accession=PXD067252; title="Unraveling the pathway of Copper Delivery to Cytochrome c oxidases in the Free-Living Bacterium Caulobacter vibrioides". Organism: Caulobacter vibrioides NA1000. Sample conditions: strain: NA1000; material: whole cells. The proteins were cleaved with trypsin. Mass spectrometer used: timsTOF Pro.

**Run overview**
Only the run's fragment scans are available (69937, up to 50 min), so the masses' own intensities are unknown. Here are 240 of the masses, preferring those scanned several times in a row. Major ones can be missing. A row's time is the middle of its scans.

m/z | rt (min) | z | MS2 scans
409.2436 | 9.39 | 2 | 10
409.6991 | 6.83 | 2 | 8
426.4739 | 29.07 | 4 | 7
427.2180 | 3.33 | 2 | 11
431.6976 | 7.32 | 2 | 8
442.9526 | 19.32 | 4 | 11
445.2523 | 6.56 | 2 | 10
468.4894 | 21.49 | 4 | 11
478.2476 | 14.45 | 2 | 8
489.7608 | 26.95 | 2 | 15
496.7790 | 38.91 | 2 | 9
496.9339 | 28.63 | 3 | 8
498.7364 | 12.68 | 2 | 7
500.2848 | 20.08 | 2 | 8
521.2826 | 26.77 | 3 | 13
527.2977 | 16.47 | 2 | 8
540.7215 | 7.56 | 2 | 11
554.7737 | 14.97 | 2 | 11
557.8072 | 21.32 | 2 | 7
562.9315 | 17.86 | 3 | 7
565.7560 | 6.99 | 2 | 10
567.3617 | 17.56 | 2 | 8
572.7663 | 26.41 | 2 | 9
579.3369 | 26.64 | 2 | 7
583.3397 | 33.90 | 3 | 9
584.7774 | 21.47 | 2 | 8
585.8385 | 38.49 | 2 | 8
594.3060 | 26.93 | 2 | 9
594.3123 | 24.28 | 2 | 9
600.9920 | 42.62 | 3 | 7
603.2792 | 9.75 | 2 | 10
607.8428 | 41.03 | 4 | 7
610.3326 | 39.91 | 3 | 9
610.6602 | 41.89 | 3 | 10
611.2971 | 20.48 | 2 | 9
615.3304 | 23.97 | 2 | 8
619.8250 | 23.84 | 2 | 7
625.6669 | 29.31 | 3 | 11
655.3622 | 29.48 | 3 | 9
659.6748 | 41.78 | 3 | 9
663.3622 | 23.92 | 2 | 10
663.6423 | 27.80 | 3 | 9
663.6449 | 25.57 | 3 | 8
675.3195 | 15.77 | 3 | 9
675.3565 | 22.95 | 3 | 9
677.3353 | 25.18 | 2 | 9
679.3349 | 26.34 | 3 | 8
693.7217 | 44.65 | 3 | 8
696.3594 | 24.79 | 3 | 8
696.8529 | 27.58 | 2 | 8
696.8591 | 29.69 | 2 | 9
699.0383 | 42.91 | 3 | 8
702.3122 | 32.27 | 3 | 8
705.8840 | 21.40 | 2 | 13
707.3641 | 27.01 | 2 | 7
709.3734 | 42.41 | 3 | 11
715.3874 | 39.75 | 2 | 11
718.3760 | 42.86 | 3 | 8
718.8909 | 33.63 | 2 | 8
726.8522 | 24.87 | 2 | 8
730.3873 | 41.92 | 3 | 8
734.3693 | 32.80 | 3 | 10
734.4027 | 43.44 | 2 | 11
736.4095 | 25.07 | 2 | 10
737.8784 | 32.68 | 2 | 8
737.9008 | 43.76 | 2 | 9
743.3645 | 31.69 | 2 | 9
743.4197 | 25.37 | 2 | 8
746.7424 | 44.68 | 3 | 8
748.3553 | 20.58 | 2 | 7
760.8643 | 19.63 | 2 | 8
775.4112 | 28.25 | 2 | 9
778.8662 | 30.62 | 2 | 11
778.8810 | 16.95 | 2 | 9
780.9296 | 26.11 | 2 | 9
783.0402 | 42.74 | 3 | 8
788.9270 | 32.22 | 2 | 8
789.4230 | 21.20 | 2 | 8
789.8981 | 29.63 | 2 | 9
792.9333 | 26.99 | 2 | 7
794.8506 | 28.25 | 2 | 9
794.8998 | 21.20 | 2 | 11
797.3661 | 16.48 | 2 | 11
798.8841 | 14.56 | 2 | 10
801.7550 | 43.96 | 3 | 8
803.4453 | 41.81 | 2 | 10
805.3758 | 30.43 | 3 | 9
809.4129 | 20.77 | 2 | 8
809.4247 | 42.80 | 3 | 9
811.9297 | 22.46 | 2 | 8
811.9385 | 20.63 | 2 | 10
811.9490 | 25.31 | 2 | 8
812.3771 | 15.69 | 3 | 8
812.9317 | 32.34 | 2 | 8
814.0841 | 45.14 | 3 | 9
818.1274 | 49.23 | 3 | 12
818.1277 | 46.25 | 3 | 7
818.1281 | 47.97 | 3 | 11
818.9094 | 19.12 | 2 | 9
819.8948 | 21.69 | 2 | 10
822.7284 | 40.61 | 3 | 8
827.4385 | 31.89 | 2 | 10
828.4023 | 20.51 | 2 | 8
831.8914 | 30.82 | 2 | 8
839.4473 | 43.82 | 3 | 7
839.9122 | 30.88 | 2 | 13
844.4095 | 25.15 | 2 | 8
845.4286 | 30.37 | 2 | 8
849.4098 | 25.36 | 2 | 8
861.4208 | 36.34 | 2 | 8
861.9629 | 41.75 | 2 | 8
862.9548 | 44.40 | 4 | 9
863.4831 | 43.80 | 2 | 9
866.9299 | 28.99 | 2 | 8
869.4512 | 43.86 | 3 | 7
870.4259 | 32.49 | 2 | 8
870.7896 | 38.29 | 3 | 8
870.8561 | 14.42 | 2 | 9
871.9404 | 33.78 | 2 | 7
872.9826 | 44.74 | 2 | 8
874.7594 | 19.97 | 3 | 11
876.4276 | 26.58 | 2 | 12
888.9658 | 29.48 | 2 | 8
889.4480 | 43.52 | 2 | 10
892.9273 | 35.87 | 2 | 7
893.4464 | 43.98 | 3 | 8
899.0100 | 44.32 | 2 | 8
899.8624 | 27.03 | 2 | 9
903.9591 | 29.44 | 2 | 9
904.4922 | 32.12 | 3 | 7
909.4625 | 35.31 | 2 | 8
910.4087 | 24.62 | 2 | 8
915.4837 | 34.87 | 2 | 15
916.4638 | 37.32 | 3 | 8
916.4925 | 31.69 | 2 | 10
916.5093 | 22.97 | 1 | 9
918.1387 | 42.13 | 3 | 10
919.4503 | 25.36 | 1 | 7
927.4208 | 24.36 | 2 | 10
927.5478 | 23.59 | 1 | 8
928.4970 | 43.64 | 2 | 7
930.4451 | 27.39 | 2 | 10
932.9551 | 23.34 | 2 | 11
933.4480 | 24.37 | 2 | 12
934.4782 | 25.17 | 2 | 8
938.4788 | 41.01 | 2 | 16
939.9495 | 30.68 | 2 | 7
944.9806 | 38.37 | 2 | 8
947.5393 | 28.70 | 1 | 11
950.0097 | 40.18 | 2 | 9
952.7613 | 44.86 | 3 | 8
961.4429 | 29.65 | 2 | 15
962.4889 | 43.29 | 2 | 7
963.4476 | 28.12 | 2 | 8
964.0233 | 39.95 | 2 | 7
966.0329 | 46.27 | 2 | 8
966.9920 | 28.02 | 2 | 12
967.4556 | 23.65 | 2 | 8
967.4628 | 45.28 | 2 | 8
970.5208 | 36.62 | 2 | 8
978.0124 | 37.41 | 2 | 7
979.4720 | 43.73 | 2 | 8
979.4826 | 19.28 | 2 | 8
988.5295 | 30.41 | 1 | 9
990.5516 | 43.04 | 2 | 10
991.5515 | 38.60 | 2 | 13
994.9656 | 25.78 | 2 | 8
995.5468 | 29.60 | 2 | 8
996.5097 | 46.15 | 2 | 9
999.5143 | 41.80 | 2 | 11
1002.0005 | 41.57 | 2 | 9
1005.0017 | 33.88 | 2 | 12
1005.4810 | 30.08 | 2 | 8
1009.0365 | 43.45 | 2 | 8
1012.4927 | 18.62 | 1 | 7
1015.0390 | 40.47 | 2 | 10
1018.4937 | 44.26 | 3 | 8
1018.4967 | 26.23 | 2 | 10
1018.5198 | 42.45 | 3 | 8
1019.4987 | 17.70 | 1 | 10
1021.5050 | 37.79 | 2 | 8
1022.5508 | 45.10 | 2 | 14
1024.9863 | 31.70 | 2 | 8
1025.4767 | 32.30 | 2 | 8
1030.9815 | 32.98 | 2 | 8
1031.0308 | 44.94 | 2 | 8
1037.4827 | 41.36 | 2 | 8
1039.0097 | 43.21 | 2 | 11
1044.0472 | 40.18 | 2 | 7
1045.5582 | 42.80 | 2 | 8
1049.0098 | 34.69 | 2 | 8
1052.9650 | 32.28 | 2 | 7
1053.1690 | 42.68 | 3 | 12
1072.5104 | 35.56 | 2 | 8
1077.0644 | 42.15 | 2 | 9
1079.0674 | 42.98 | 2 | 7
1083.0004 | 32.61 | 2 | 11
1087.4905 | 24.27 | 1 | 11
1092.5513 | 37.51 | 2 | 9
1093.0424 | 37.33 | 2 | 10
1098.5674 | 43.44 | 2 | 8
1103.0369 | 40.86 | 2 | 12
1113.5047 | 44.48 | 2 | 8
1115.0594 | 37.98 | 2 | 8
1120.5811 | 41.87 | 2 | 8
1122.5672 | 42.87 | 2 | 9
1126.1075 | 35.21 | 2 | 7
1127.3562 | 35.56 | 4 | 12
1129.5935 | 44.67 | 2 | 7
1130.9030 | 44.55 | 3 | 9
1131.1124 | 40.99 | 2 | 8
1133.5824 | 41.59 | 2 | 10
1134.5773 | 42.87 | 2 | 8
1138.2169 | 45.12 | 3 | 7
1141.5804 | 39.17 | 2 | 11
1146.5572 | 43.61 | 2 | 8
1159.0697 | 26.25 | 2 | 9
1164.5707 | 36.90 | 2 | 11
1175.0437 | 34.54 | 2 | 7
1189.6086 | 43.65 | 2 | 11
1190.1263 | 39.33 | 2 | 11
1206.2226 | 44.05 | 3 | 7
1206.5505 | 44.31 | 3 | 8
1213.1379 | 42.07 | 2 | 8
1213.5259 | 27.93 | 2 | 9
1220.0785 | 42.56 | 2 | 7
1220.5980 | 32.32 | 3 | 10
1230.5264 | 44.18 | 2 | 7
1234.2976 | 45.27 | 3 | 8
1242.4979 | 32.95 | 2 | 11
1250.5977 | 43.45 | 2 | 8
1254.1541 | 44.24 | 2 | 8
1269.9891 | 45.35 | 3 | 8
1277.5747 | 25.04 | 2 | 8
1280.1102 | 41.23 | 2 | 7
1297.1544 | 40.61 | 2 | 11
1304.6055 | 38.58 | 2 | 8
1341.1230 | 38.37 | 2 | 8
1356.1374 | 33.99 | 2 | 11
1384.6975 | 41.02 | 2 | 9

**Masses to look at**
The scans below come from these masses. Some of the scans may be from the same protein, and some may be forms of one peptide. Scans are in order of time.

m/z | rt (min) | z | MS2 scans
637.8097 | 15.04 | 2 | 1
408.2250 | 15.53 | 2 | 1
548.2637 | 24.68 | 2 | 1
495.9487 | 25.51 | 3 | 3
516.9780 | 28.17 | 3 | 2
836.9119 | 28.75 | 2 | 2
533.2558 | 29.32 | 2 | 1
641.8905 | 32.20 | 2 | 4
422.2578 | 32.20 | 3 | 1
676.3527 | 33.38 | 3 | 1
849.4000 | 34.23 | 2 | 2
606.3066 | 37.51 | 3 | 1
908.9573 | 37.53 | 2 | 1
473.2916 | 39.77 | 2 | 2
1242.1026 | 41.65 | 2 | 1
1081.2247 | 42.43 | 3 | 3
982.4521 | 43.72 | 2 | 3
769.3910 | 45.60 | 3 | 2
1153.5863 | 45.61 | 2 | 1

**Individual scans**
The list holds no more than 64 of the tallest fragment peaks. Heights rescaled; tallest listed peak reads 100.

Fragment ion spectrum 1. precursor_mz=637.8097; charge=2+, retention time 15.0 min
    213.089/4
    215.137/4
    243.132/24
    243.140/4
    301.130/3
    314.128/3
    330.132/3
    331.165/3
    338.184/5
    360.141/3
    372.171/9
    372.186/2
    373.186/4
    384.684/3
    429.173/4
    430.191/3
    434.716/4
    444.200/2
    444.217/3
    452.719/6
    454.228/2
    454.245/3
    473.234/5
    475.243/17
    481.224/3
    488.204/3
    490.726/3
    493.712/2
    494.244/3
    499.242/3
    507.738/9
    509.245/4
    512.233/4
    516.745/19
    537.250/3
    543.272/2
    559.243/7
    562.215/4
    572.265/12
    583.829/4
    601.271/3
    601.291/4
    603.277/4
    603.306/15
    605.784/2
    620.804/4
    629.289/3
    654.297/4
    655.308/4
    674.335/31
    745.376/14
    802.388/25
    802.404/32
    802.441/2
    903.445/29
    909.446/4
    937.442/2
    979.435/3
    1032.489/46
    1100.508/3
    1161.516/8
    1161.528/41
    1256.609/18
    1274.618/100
Peaks accounted for:
338.184	y(2)
475.243	y(3)
603.306	y(4)
674.335	y(5)
745.376	y(6)
373.186	y(6)++
802.388	y(7)
903.445	y(8)
1032.489	y(9)
516.745	y(9)++
1161.528	y(10)
243.132	b(2)
372.171	b(3)
601.291	b(6)
937.442	b(9)
1100.508	b(10)
507.738	y(9)-H2O++
572.265	y(10)-H2O++
512.233	b(5)-H2O
654.297	b(7)-H2O
215.137	a(2)
909.446	a(9)
629.289	precursor-NH3++
1274.618	precursor
301.130	int(HY)
360.141	int(EET)
Assignment: IEETGAAQHYR, 99%

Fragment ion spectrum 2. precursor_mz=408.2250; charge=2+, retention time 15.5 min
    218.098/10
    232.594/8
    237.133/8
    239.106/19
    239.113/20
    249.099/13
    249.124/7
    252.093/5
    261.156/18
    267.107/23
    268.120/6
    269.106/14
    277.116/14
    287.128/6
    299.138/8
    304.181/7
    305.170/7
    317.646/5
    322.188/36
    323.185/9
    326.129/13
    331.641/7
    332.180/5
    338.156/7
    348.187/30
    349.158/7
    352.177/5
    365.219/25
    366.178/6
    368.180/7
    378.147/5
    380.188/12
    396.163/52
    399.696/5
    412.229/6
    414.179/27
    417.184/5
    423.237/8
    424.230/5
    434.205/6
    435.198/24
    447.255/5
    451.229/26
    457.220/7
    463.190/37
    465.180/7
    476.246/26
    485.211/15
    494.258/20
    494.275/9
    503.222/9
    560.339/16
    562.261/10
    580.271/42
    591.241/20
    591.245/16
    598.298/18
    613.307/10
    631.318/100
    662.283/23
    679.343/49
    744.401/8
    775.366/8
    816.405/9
Peaks accounted for: none made
Assignment: unidentified
Part of the spectrum fits: HMGHAGAIVSGGK, charge 3, m/z 407.88; its peaks: y(3) 261.156, b(2) 269.106, b(3) 326.129, y(4) 348.187, y(5) 447.255, b(4) 463.190, y(6) 560.339, b(6) 591.245, b(7) 662.283, b(8) 775.366

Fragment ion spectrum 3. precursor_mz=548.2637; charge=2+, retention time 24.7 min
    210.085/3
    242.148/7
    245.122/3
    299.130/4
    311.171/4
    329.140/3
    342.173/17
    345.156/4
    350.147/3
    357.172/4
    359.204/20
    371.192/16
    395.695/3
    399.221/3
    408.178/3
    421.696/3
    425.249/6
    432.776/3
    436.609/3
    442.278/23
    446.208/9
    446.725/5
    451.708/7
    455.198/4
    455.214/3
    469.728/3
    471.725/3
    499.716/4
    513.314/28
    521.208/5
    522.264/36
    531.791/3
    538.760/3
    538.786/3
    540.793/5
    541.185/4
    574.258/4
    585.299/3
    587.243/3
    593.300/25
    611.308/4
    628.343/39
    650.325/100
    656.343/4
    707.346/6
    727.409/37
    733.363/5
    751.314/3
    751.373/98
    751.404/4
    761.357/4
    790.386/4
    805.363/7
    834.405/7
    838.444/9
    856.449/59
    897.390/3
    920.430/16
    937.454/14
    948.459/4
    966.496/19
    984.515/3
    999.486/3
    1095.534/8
Peaks accounted for:
359.204	y(3)
522.264	y(4)
593.300	y(5)
650.325	y(6)
751.373	y(7)
937.454	y(8)
345.156	b(3)
446.208	b(4)
574.258	b(6)
245.122	y(2)-NH3
342.173	y(3)-NH3
733.363	y(7)-H2O
920.430	y(8)-NH3
Assignment: SAWTGAYPSR, 99%

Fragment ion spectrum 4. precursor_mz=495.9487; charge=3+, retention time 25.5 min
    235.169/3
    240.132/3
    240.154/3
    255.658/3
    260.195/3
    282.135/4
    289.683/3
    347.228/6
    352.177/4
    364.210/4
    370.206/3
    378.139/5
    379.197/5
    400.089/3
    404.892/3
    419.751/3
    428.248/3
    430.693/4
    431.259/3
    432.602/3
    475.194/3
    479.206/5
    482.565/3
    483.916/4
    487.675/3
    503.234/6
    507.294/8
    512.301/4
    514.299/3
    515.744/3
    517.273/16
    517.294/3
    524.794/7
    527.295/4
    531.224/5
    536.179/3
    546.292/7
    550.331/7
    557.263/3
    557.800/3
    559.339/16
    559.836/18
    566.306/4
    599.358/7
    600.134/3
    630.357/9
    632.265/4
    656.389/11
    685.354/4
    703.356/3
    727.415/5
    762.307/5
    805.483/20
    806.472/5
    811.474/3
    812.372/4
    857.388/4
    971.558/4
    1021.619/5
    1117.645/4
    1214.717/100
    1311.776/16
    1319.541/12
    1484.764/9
Peaks accounted for:
260.195	y(2)
347.228	y(3)
805.483	y(7)
1117.645	y(10)
559.339	y(10)++
1214.717	y(11)
1311.776	y(12)
656.389	y(12)++
550.331	y(10)-H2O++
599.358	y(11)-NH3++
379.197	int(SPPP)
507.294	int(PPPSK)
546.292	int(PVYVS)
559.836	y(10)++ 13C
Assignment: SSPPPSKPVYVSIK, 90%

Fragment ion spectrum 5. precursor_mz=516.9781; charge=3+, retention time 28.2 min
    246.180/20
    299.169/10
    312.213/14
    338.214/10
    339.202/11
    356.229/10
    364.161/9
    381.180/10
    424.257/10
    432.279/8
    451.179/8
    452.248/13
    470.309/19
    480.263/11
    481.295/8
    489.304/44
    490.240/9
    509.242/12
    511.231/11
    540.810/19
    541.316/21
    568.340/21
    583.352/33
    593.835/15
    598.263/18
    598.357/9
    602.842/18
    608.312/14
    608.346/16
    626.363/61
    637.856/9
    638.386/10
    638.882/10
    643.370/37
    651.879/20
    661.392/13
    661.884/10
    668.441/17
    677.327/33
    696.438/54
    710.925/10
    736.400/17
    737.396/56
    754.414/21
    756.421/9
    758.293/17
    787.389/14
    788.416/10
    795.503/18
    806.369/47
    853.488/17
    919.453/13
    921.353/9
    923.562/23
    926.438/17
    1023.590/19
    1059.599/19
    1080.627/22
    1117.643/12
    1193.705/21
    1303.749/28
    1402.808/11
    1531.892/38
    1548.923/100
Peaks accounted for:
246.180	y(2)
432.279	y(4)
489.304	y(5)
626.363	y(6)
754.414	y(7)
853.488	y(8)
1023.590	y(10)
1080.627	y(11)
540.810	y(11)++
1193.705	y(12)
661.392	y(13)++
710.925	y(14)++
356.229	b(3)
583.352	b(6)
696.438	b(7)
795.503	b(8)
923.562	b(9)
1117.643	b(11)
602.842	b(12)++
1303.749	b(13)
1402.808	b(14)
608.346	y(6)-H2O
736.400	y(7)-H2O
737.396	y(7)-NH3
338.214	b(3)-H2O
339.202	b(3)-NH3
593.835	b(12)-H2O++
643.370	b(13)-H2O++
668.441	a(7)
1548.923	precursor
299.169	int(QLG)
541.316	y(11)++ 13C
Assignment: KVQLGGLVQHGSVVK, 99%

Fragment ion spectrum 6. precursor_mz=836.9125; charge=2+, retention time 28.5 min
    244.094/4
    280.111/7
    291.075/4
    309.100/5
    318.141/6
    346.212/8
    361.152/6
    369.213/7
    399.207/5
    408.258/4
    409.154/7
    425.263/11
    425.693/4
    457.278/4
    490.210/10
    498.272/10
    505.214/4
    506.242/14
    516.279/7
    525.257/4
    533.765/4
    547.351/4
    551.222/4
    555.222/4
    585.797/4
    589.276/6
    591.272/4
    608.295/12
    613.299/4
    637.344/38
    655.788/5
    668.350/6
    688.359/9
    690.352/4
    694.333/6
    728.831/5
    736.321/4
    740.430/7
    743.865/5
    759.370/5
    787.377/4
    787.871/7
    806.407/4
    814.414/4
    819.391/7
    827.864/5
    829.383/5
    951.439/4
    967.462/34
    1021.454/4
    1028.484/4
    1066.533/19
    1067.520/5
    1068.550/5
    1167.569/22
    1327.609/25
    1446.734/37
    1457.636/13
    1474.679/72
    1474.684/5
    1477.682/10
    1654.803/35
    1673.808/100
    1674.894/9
Peaks accounted for:
425.263	y(3)
637.344	y(5)
967.462	y(8)
1066.533	y(9)
533.765	y(9)++
1167.569	y(10)
1327.609	y(11)
1474.679	y(12)
787.377	y(13)++
346.212	b(3)
506.242	b(4)
525.257	y(9)-NH3++
655.788	y(11)-NH3++
728.831	y(12)-H2O++
244.094	int(EN)
361.152	int(C(cam)TV)
409.154	int(FC(cam)T)
Assignment: VVFC(cam)TVENSPDHIR, 99%

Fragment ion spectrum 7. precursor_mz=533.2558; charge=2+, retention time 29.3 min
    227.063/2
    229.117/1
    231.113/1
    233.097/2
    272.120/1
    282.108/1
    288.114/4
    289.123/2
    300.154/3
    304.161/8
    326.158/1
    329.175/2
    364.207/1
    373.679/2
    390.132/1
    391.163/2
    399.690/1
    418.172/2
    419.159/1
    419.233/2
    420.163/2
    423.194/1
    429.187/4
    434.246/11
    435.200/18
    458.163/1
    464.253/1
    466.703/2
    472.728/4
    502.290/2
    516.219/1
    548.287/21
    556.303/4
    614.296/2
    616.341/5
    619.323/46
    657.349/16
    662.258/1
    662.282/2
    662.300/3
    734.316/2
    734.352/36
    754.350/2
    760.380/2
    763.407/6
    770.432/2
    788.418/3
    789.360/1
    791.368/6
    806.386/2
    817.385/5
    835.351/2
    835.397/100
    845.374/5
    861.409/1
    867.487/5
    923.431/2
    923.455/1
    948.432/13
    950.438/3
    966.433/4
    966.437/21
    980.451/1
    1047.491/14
Peaks accounted for:
304.161	y(2)
435.200	y(3)
548.287	y(4)
619.323	y(5)
734.352	y(6)
835.397	y(7)
966.437	y(8)
231.113	b(2)
418.172	y(3)-NH3
817.385	y(7)-H2O
948.432	y(8)-H2O
429.187	b(4)-H2O
233.097	int(MT)
300.154	int(DAL)
419.159	int(MTDA)
Assignment: VMTDALMER, 99%

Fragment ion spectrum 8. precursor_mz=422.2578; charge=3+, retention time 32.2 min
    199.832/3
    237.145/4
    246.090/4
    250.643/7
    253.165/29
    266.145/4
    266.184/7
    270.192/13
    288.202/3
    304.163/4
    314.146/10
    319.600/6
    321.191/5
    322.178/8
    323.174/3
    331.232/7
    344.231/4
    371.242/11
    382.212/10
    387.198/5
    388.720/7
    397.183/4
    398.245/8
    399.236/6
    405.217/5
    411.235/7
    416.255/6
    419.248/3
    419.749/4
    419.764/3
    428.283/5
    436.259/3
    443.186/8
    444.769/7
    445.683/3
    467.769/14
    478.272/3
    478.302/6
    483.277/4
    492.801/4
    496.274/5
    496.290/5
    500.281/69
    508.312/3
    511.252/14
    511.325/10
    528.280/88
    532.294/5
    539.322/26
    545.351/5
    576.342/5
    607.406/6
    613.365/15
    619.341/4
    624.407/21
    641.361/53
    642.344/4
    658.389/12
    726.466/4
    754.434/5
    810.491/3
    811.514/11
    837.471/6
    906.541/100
Peaks accounted for:
331.232	y(3)
428.283	y(4)
511.325	y(5)
624.407	y(6)
576.342	y(10)++
270.192	b(2)
399.236	b(3)
528.280	b(4)
641.361	b(5)
754.434	b(6)
837.471	b(7)
419.248	b(7)++
467.769	b(8)++
253.165	b(2)-NH3
382.212	b(3)-NH3
511.252	b(4)-NH3
371.242	a(3)
500.281	a(4)
613.365	a(5)
416.255	precursor-H2O+++
Assignment: LREELLT(-h2o)PIAK, 90%

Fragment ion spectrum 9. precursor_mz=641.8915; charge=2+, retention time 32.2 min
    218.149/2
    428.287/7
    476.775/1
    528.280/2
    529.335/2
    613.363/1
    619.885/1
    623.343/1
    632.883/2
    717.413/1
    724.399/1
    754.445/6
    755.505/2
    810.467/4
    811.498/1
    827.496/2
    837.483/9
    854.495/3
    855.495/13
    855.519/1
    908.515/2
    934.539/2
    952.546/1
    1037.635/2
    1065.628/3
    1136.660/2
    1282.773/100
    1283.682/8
Relative to scan 8, this peptide measures about 18.02 Da heavier. Shared peaks include scan 8's b(4), b(6) and y(4). Shifted by that mass, divided by the ion's charge: scan 8's b(7) to 855.495, b(8)++ to 476.775, y(5) to 529.335.
Peaks accounted for:
218.149	y(2)
428.287	y(4)
529.335	y(5)
755.505	y(7)
528.280	b(4)
754.445	b(6)
855.495	b(7)
952.546	b(8)
476.775	b(8)++
1065.628	b(9)
1136.660	b(10)
623.343	b(5)-H2O
837.483	b(7)-H2O
934.539	b(8)-H2O
827.496	a(7)
1037.635	a(9)
632.883	precursor-H2O++
1282.773	precursor
Assignment: LREELLTPIAK, 99%

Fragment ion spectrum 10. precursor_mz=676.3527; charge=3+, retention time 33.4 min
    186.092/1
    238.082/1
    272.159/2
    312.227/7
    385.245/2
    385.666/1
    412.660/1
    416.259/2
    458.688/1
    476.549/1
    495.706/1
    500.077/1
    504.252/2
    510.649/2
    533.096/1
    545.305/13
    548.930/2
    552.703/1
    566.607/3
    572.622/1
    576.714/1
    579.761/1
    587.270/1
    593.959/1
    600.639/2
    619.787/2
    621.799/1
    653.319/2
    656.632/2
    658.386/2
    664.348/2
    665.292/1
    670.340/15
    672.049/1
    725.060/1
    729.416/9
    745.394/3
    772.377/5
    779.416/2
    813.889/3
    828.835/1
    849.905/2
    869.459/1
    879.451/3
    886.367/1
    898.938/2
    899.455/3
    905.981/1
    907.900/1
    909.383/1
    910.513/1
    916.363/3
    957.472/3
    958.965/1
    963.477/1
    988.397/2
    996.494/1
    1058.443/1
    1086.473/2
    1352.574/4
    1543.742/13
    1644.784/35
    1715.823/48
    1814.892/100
Peaks accounted for:
416.259	y(4)
545.305	y(5)
658.386	y(6)
729.416	y(7)
1543.742	y(14)
772.377	y(14)++
1644.784	y(15)
1715.823	y(16)
1814.892	y(17)
957.472	y(18)++
312.227	b(3)
813.889	y(15)-H2O++
849.905	y(16)-NH3++
898.938	y(17)-H2O++
670.340	precursor-H2O+++
272.159	int(VAT)
Assignment: LVVATSDRPEDDAIEAAVR, 99%

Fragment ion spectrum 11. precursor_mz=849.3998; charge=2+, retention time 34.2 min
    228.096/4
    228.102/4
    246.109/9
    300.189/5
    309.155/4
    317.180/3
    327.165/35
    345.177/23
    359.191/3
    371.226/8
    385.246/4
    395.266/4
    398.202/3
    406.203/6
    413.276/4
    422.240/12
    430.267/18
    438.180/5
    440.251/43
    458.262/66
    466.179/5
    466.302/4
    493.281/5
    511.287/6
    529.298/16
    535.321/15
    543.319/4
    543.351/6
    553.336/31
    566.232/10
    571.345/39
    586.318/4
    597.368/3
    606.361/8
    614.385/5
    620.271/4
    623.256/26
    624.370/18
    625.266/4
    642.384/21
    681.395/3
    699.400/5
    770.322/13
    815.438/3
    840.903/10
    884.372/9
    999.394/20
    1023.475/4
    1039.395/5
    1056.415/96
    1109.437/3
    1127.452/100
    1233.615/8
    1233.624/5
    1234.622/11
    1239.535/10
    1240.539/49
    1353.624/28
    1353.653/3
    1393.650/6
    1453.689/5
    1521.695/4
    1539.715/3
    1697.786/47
Peaks accounted for:
406.203	y(4)
566.232	y(5)
623.256	y(6)
770.322	y(7)
884.372	y(8)
999.394	y(9)
1056.415	y(10)
1127.452	y(11)
1240.539	y(12)
1353.624	y(13)
1539.715	y(15)
246.109	b(3)
345.177	b(4)
458.262	b(5)
571.345	b(6)
642.384	b(7)
699.400	b(8)
1039.395	y(10)-NH3
1109.437	y(11)-H2O
1521.695	y(15)-H2O
228.096	b(3)-H2O
327.165	b(4)-H2O
440.251	b(5)-H2O
553.336	b(6)-H2O
624.370	b(7)-H2O
681.395	b(8)-H2O
317.180	a(4)
430.267	a(5)
543.351	a(6)
614.385	a(7)
1697.786	precursor
300.189	int(SVL)
371.226	int(ASVL)
413.276	int(SVLI)
Assignment: SASVLIAGDNFGC(cam)GSSR, 99%

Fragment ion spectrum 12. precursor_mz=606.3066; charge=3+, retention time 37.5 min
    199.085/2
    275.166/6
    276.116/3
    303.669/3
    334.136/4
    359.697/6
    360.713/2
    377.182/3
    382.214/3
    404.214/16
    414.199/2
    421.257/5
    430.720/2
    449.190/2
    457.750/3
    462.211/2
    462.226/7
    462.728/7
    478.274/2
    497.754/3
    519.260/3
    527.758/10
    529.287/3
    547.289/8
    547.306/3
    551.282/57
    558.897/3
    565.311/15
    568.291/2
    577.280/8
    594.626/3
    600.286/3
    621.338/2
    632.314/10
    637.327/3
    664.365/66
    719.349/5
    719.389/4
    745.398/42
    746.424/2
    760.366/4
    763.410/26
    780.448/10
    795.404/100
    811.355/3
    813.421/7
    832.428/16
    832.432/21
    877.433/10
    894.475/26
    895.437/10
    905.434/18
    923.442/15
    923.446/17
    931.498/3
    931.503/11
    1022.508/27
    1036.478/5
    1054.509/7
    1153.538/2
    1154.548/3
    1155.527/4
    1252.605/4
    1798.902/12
Peaks accounted for:
404.214	y(4)
551.282	y(5)
664.365	y(6)
795.404	y(7)
894.475	y(8)
1054.509	y(9)
527.758	y(9)++
1252.605	y(11)
421.257	b(4)
478.274	b(5)
565.311	b(6)
763.410	b(8)
382.214	b(8)++
923.442	b(9)
462.226	b(9)++
1022.508	b(10)
1153.538	b(11)
577.280	b(11)++
547.306	b(6)-H2O
745.398	b(8)-H2O
905.434	b(9)-H2O
462.728	b(9)++ 13C
1154.548	b(11) 13C
Assignment: LGIHGSPTC(cam)VMLFEGAK, 99%

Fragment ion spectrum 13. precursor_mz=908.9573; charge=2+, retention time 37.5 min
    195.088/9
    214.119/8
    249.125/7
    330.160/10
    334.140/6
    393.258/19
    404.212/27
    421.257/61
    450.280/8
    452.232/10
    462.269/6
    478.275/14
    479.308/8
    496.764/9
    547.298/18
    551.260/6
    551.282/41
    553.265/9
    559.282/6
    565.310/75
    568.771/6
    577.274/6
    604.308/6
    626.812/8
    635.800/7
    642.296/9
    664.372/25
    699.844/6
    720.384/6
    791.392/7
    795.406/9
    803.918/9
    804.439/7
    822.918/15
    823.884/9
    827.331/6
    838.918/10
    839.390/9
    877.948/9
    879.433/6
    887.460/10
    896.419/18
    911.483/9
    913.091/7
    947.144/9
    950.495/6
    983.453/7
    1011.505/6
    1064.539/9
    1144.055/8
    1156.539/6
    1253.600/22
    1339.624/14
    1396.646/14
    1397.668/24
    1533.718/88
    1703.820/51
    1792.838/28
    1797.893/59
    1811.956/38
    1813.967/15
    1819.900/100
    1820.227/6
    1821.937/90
Same neutral mass as scan 12, in a different charge state and at about the same time. The peaks in common include scan 12's b(4), b(5), b(6), b(11)++, y(4), y(5), y(6) and y(7).
Peaks accounted for:
404.212	y(4)
551.282	y(5)
664.372	y(6)
795.406	y(7)
626.812	y(11)++
1339.624	y(12)
1396.646	y(13)
1533.718	y(14)
1703.820	y(16)
421.257	b(4)
478.275	b(5)
565.310	b(6)
577.274	b(11)++
547.298	b(6)-H2O
791.392	b(15)-H2O++
393.258	a(4)
450.280	a(5)
334.140	int(FEG)
Assignment: LGIHGSPTC(cam)VMLFEGAK, 99%

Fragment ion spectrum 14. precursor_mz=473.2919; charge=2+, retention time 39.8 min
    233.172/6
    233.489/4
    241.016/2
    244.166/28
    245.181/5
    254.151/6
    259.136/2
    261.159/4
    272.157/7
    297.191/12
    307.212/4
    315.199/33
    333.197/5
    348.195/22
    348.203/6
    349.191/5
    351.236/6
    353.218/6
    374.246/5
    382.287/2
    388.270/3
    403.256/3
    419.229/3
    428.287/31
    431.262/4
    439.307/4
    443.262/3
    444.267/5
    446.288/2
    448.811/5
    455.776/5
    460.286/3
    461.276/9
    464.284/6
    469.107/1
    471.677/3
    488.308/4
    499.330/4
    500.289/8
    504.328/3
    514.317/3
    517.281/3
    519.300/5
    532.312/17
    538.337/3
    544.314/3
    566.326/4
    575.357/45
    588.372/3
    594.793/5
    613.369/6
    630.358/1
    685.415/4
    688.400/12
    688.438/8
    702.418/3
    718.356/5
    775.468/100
Peaks accounted for:
244.166	y(2)
315.199	y(3)
428.287	y(4)
575.357	y(5)
688.438	y(6)
775.468	y(7)
702.418	b(7)
297.191	y(3)-H2O
353.218	b(4)-H2O
500.289	b(5)-H2O
613.369	b(6)-H2O
464.284	precursor-H2O++
261.159	int(LF)
374.246	int(LFL)
461.276	int(ISLF)
Assignment: GISLFLAPK, 99%

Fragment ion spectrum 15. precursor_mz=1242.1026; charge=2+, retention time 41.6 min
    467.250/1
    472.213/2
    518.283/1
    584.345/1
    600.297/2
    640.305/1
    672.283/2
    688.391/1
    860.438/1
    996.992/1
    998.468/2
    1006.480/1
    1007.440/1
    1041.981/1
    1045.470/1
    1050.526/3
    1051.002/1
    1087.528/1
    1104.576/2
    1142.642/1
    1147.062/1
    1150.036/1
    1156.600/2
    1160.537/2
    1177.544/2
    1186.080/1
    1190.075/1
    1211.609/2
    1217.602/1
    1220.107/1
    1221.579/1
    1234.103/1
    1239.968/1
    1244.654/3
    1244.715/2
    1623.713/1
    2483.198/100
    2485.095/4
Peaks accounted for:
688.391	y(6)
860.438	y(8)
1104.576	y(10)
1006.480	y(18)++
600.297	b(7)
1007.440	b(10)
1087.528	y(10)-NH3
1147.062	y(21)-H2O++
1160.537	b(22)-NH3++
2483.198	precursor
Assignment: TALDAGADEYIMKPFDGDIIEAK, 90%

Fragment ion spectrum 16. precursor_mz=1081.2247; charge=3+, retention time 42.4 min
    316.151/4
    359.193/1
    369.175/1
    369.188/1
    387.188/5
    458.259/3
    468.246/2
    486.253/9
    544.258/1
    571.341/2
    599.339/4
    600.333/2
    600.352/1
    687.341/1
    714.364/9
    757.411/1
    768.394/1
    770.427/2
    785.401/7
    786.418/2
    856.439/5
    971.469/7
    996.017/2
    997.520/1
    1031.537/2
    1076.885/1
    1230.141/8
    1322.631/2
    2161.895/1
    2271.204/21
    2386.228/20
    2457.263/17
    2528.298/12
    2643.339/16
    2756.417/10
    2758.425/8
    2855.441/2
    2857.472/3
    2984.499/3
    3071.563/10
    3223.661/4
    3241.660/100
Peaks accounted for:
770.427	y(14)++
2271.204	y(21)
2386.228	y(22)
2457.263	y(23)
2528.298	y(24)
2643.339	y(25)
2855.441	y(27)
2984.499	y(28)
3071.563	y(29)
387.188	b(4)
486.253	b(5)
599.339	b(6)
714.364	b(7)
785.401	b(8)
856.439	b(9)
971.469	b(10)
369.175	b(4)-H2O
468.246	b(5)-H2O
359.193	a(4)
458.259	a(5)
571.341	a(6)
757.411	a(8)
3241.660	precursor
316.151	int(VSE)
369.188	int(DRP)
Assignment: AVSEVLDAADPIAGEYTLEVSSPGIDRPLTR, 90%

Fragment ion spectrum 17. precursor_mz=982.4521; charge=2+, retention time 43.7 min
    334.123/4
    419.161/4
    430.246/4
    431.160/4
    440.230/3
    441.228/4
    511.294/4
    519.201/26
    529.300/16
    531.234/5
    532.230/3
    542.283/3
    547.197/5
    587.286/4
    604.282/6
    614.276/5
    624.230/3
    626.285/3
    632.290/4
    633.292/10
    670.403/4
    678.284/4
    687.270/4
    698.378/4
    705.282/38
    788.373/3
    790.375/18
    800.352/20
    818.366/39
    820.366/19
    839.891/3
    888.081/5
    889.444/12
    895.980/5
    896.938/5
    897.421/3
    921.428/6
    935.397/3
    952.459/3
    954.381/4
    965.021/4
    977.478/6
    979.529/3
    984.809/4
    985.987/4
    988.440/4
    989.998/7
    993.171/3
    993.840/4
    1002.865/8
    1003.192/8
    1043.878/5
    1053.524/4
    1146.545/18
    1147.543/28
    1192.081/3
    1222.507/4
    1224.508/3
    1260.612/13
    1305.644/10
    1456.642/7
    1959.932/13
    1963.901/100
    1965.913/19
Peaks accounted for:
889.444	y(8)
1146.545	y(10)
519.201	b(4)
705.282	b(5)
818.366	b(6)
1222.507	b(9)
687.270	b(5)-H2O
800.352	b(6)-H2O
897.421	b(7)-H2O
790.375	a(6)
1963.901	precursor
531.234	int(C(cam)AWL)
Assignment: WTC(cam)AWLPC(cam)FPDQGAVR, 90%

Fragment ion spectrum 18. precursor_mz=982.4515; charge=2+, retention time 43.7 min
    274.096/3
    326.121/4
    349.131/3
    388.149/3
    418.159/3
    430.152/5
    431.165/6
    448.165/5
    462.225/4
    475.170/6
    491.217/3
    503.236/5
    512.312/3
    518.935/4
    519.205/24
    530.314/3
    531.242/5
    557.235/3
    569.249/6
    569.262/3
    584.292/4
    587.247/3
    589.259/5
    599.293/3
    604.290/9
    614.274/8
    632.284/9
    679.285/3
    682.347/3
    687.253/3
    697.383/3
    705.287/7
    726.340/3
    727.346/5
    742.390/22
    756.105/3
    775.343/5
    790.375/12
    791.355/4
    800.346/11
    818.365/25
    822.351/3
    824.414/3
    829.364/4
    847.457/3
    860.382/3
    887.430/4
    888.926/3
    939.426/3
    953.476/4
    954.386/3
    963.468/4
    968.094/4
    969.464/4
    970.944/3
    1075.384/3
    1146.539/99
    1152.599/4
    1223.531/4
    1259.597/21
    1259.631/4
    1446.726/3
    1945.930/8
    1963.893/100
The same precursor as scan 17 and at about the same time. Shared peaks include that scan's b(4), b(5), b(6) and y(10).
Peaks accounted for:
530.314	y(5)
742.390	y(7)
1146.539	y(10)
1259.631	y(11)
448.165	b(3)
519.205	b(4)
705.287	b(5)
818.365	b(6)
430.152	b(3)-H2O
800.346	b(6)-H2O
790.375	a(6)
418.159	int(C(cam)AW)
531.242	int(C(cam)AWL)
Assignment: WTC(cam)AWLPC(cam)FPDQGAVR, 90%

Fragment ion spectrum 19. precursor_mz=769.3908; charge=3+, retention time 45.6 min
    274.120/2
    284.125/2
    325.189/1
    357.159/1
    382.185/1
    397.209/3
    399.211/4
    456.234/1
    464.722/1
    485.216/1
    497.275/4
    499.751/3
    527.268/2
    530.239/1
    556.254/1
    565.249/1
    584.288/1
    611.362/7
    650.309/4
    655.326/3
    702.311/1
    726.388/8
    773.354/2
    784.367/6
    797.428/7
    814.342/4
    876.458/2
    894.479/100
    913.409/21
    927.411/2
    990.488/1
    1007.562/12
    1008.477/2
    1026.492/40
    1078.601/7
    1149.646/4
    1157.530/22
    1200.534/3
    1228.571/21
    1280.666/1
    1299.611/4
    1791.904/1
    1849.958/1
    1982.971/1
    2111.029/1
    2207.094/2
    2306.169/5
Peaks accounted for:
399.211	y(3)
611.362	y(5)
726.388	y(6)
797.428	y(7)
894.479	y(8)
1007.562	y(9)
1078.601	y(10)
1149.646	y(11)
1280.666	y(12)
2207.094	y(21)
325.189	b(3)
456.234	b(4)
527.268	b(5)
584.288	b(6)
655.326	b(7)
784.367	b(8)
913.409	b(9)
1026.492	b(10)
1157.530	b(11)
1228.571	b(12)
1299.611	b(13)
382.185	y(3)-NH3
1008.477	b(10)-H2O
2306.169	precursor
274.120	int(MAA)
284.125	int(PAD)
357.159	int(PQM)
397.209	int(LPAD)
485.216	int(PQMAG)
556.254	int(PQMAGA)
Assignment: VPQMAGAEEIMAALPADLVHSR, 99%

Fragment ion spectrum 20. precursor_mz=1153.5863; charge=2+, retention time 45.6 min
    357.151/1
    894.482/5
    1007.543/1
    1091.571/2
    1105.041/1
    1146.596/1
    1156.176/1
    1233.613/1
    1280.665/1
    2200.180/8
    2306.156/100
Peaks accounted for:
894.482	y(8)
1280.665	y(12)
2306.156	precursor
Assignment: VPQMAGAEEIMAALPADLVHSR, 60%

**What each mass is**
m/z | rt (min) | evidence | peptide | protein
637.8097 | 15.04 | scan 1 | IEETGAAQHYR | 3-methylmercaptopropionyl-CoA dehydrogenase (A0A0H3CCF5)
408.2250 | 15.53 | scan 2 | unknown | -
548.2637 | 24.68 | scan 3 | SAWTGAYPSR | 3-methylmercaptopropionyl-CoA dehydrogenase (A0A0H3CCF5)
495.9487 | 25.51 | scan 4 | SSPPPSKPVYVSIK | exbD
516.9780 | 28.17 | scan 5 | KVQLGGLVQHGSVVK | ccmE
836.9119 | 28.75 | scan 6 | VVFC(cam)TVENSPDHIR | Chemotaxis receiver domain protein CheYIV (A0A0H3CFC3)
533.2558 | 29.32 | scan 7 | VMTDALMER | rimP
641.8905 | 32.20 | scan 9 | LREELLTPIAK | 3-methylmercaptopropionyl-CoA dehydrogenase (A0A0H3CCF5)
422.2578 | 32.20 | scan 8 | LREELLT(-h2o)PIAK | 3-methylmercaptopropionyl-CoA dehydrogenase (A0A0H3CCF5)
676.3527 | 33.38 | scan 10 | LVVATSDRPEDDAIEAAVR | SpsF-related cytidylyltransferase (A0A0H3CBW8)
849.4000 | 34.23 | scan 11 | SASVLIAGDNFGC(cam)GSSR | leuD
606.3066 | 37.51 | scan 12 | LGIHGSPTC(cam)VMLFEGAK | 3-methylmercaptopropionyl-CoA dehydrogenase (A0A0H3CCF5)
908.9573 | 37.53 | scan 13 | LGIHGSPTC(cam)VMLFEGAK | 3-methylmercaptopropionyl-CoA dehydrogenase (A0A0H3CCF5)
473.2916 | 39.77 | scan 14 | GISLFLAPK | 3-methylmercaptopropionyl-CoA dehydrogenase (A0A0H3CCF5)
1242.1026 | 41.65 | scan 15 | TALDAGADEYIMKPFDGDIIEAK | Chemotaxis receiver domain protein CheYIV (A0A0H3CFC3)
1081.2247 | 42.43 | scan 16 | AVSEVLDAADPIAGEYTLEVSSPGIDRPLTR | rimP
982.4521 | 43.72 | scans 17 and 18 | WTC(cam)AWLPC(cam)FPDQGAVR | SpsF-related cytidylyltransferase (A0A0H3CBW8)
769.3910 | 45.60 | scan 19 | VPQMAGAEEIMAALPADLVHSR | Hydroxymethylglutaryl-CoA lyase (A0A0H3C5J6)
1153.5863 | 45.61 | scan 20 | VPQMAGAEEIMAALPADLVHSR (uncertain) | Hydroxymethylglutaryl-CoA lyase (A0A0H3C5J6), if the peptide is right

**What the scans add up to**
- Scans 1, 3, 8, 9, 12, 13 and 14: 5 peptides of 3-methylmercaptopropionyl-CoA dehydrogenase (CCNA_03504, A0A0H3CCF5). These scans cover residues 240-248, 272-288, 340-349, 398-408 and 432-442 of its 603 residues.
- Scans 6 and 15: 2 peptides of Chemotaxis receiver domain protein CheYIV (CCNA_03585, A0A0H3CFC3). These scans cover residues 82-118 of its 125 residues.
- Scans 7 and 16: 2 peptides of Ribosome maturation factor RimP (rimP, B8GX01). These scans cover residues 68-98 and 161-169 of its 191 residues.
- Scans 10, 17 and 18: 2 peptides of SpsF-related cytidylyltransferase (CCNA_02946, A0A0H3CBW8). These scans cover residues 45-63 and 173-188 of its 238 residues.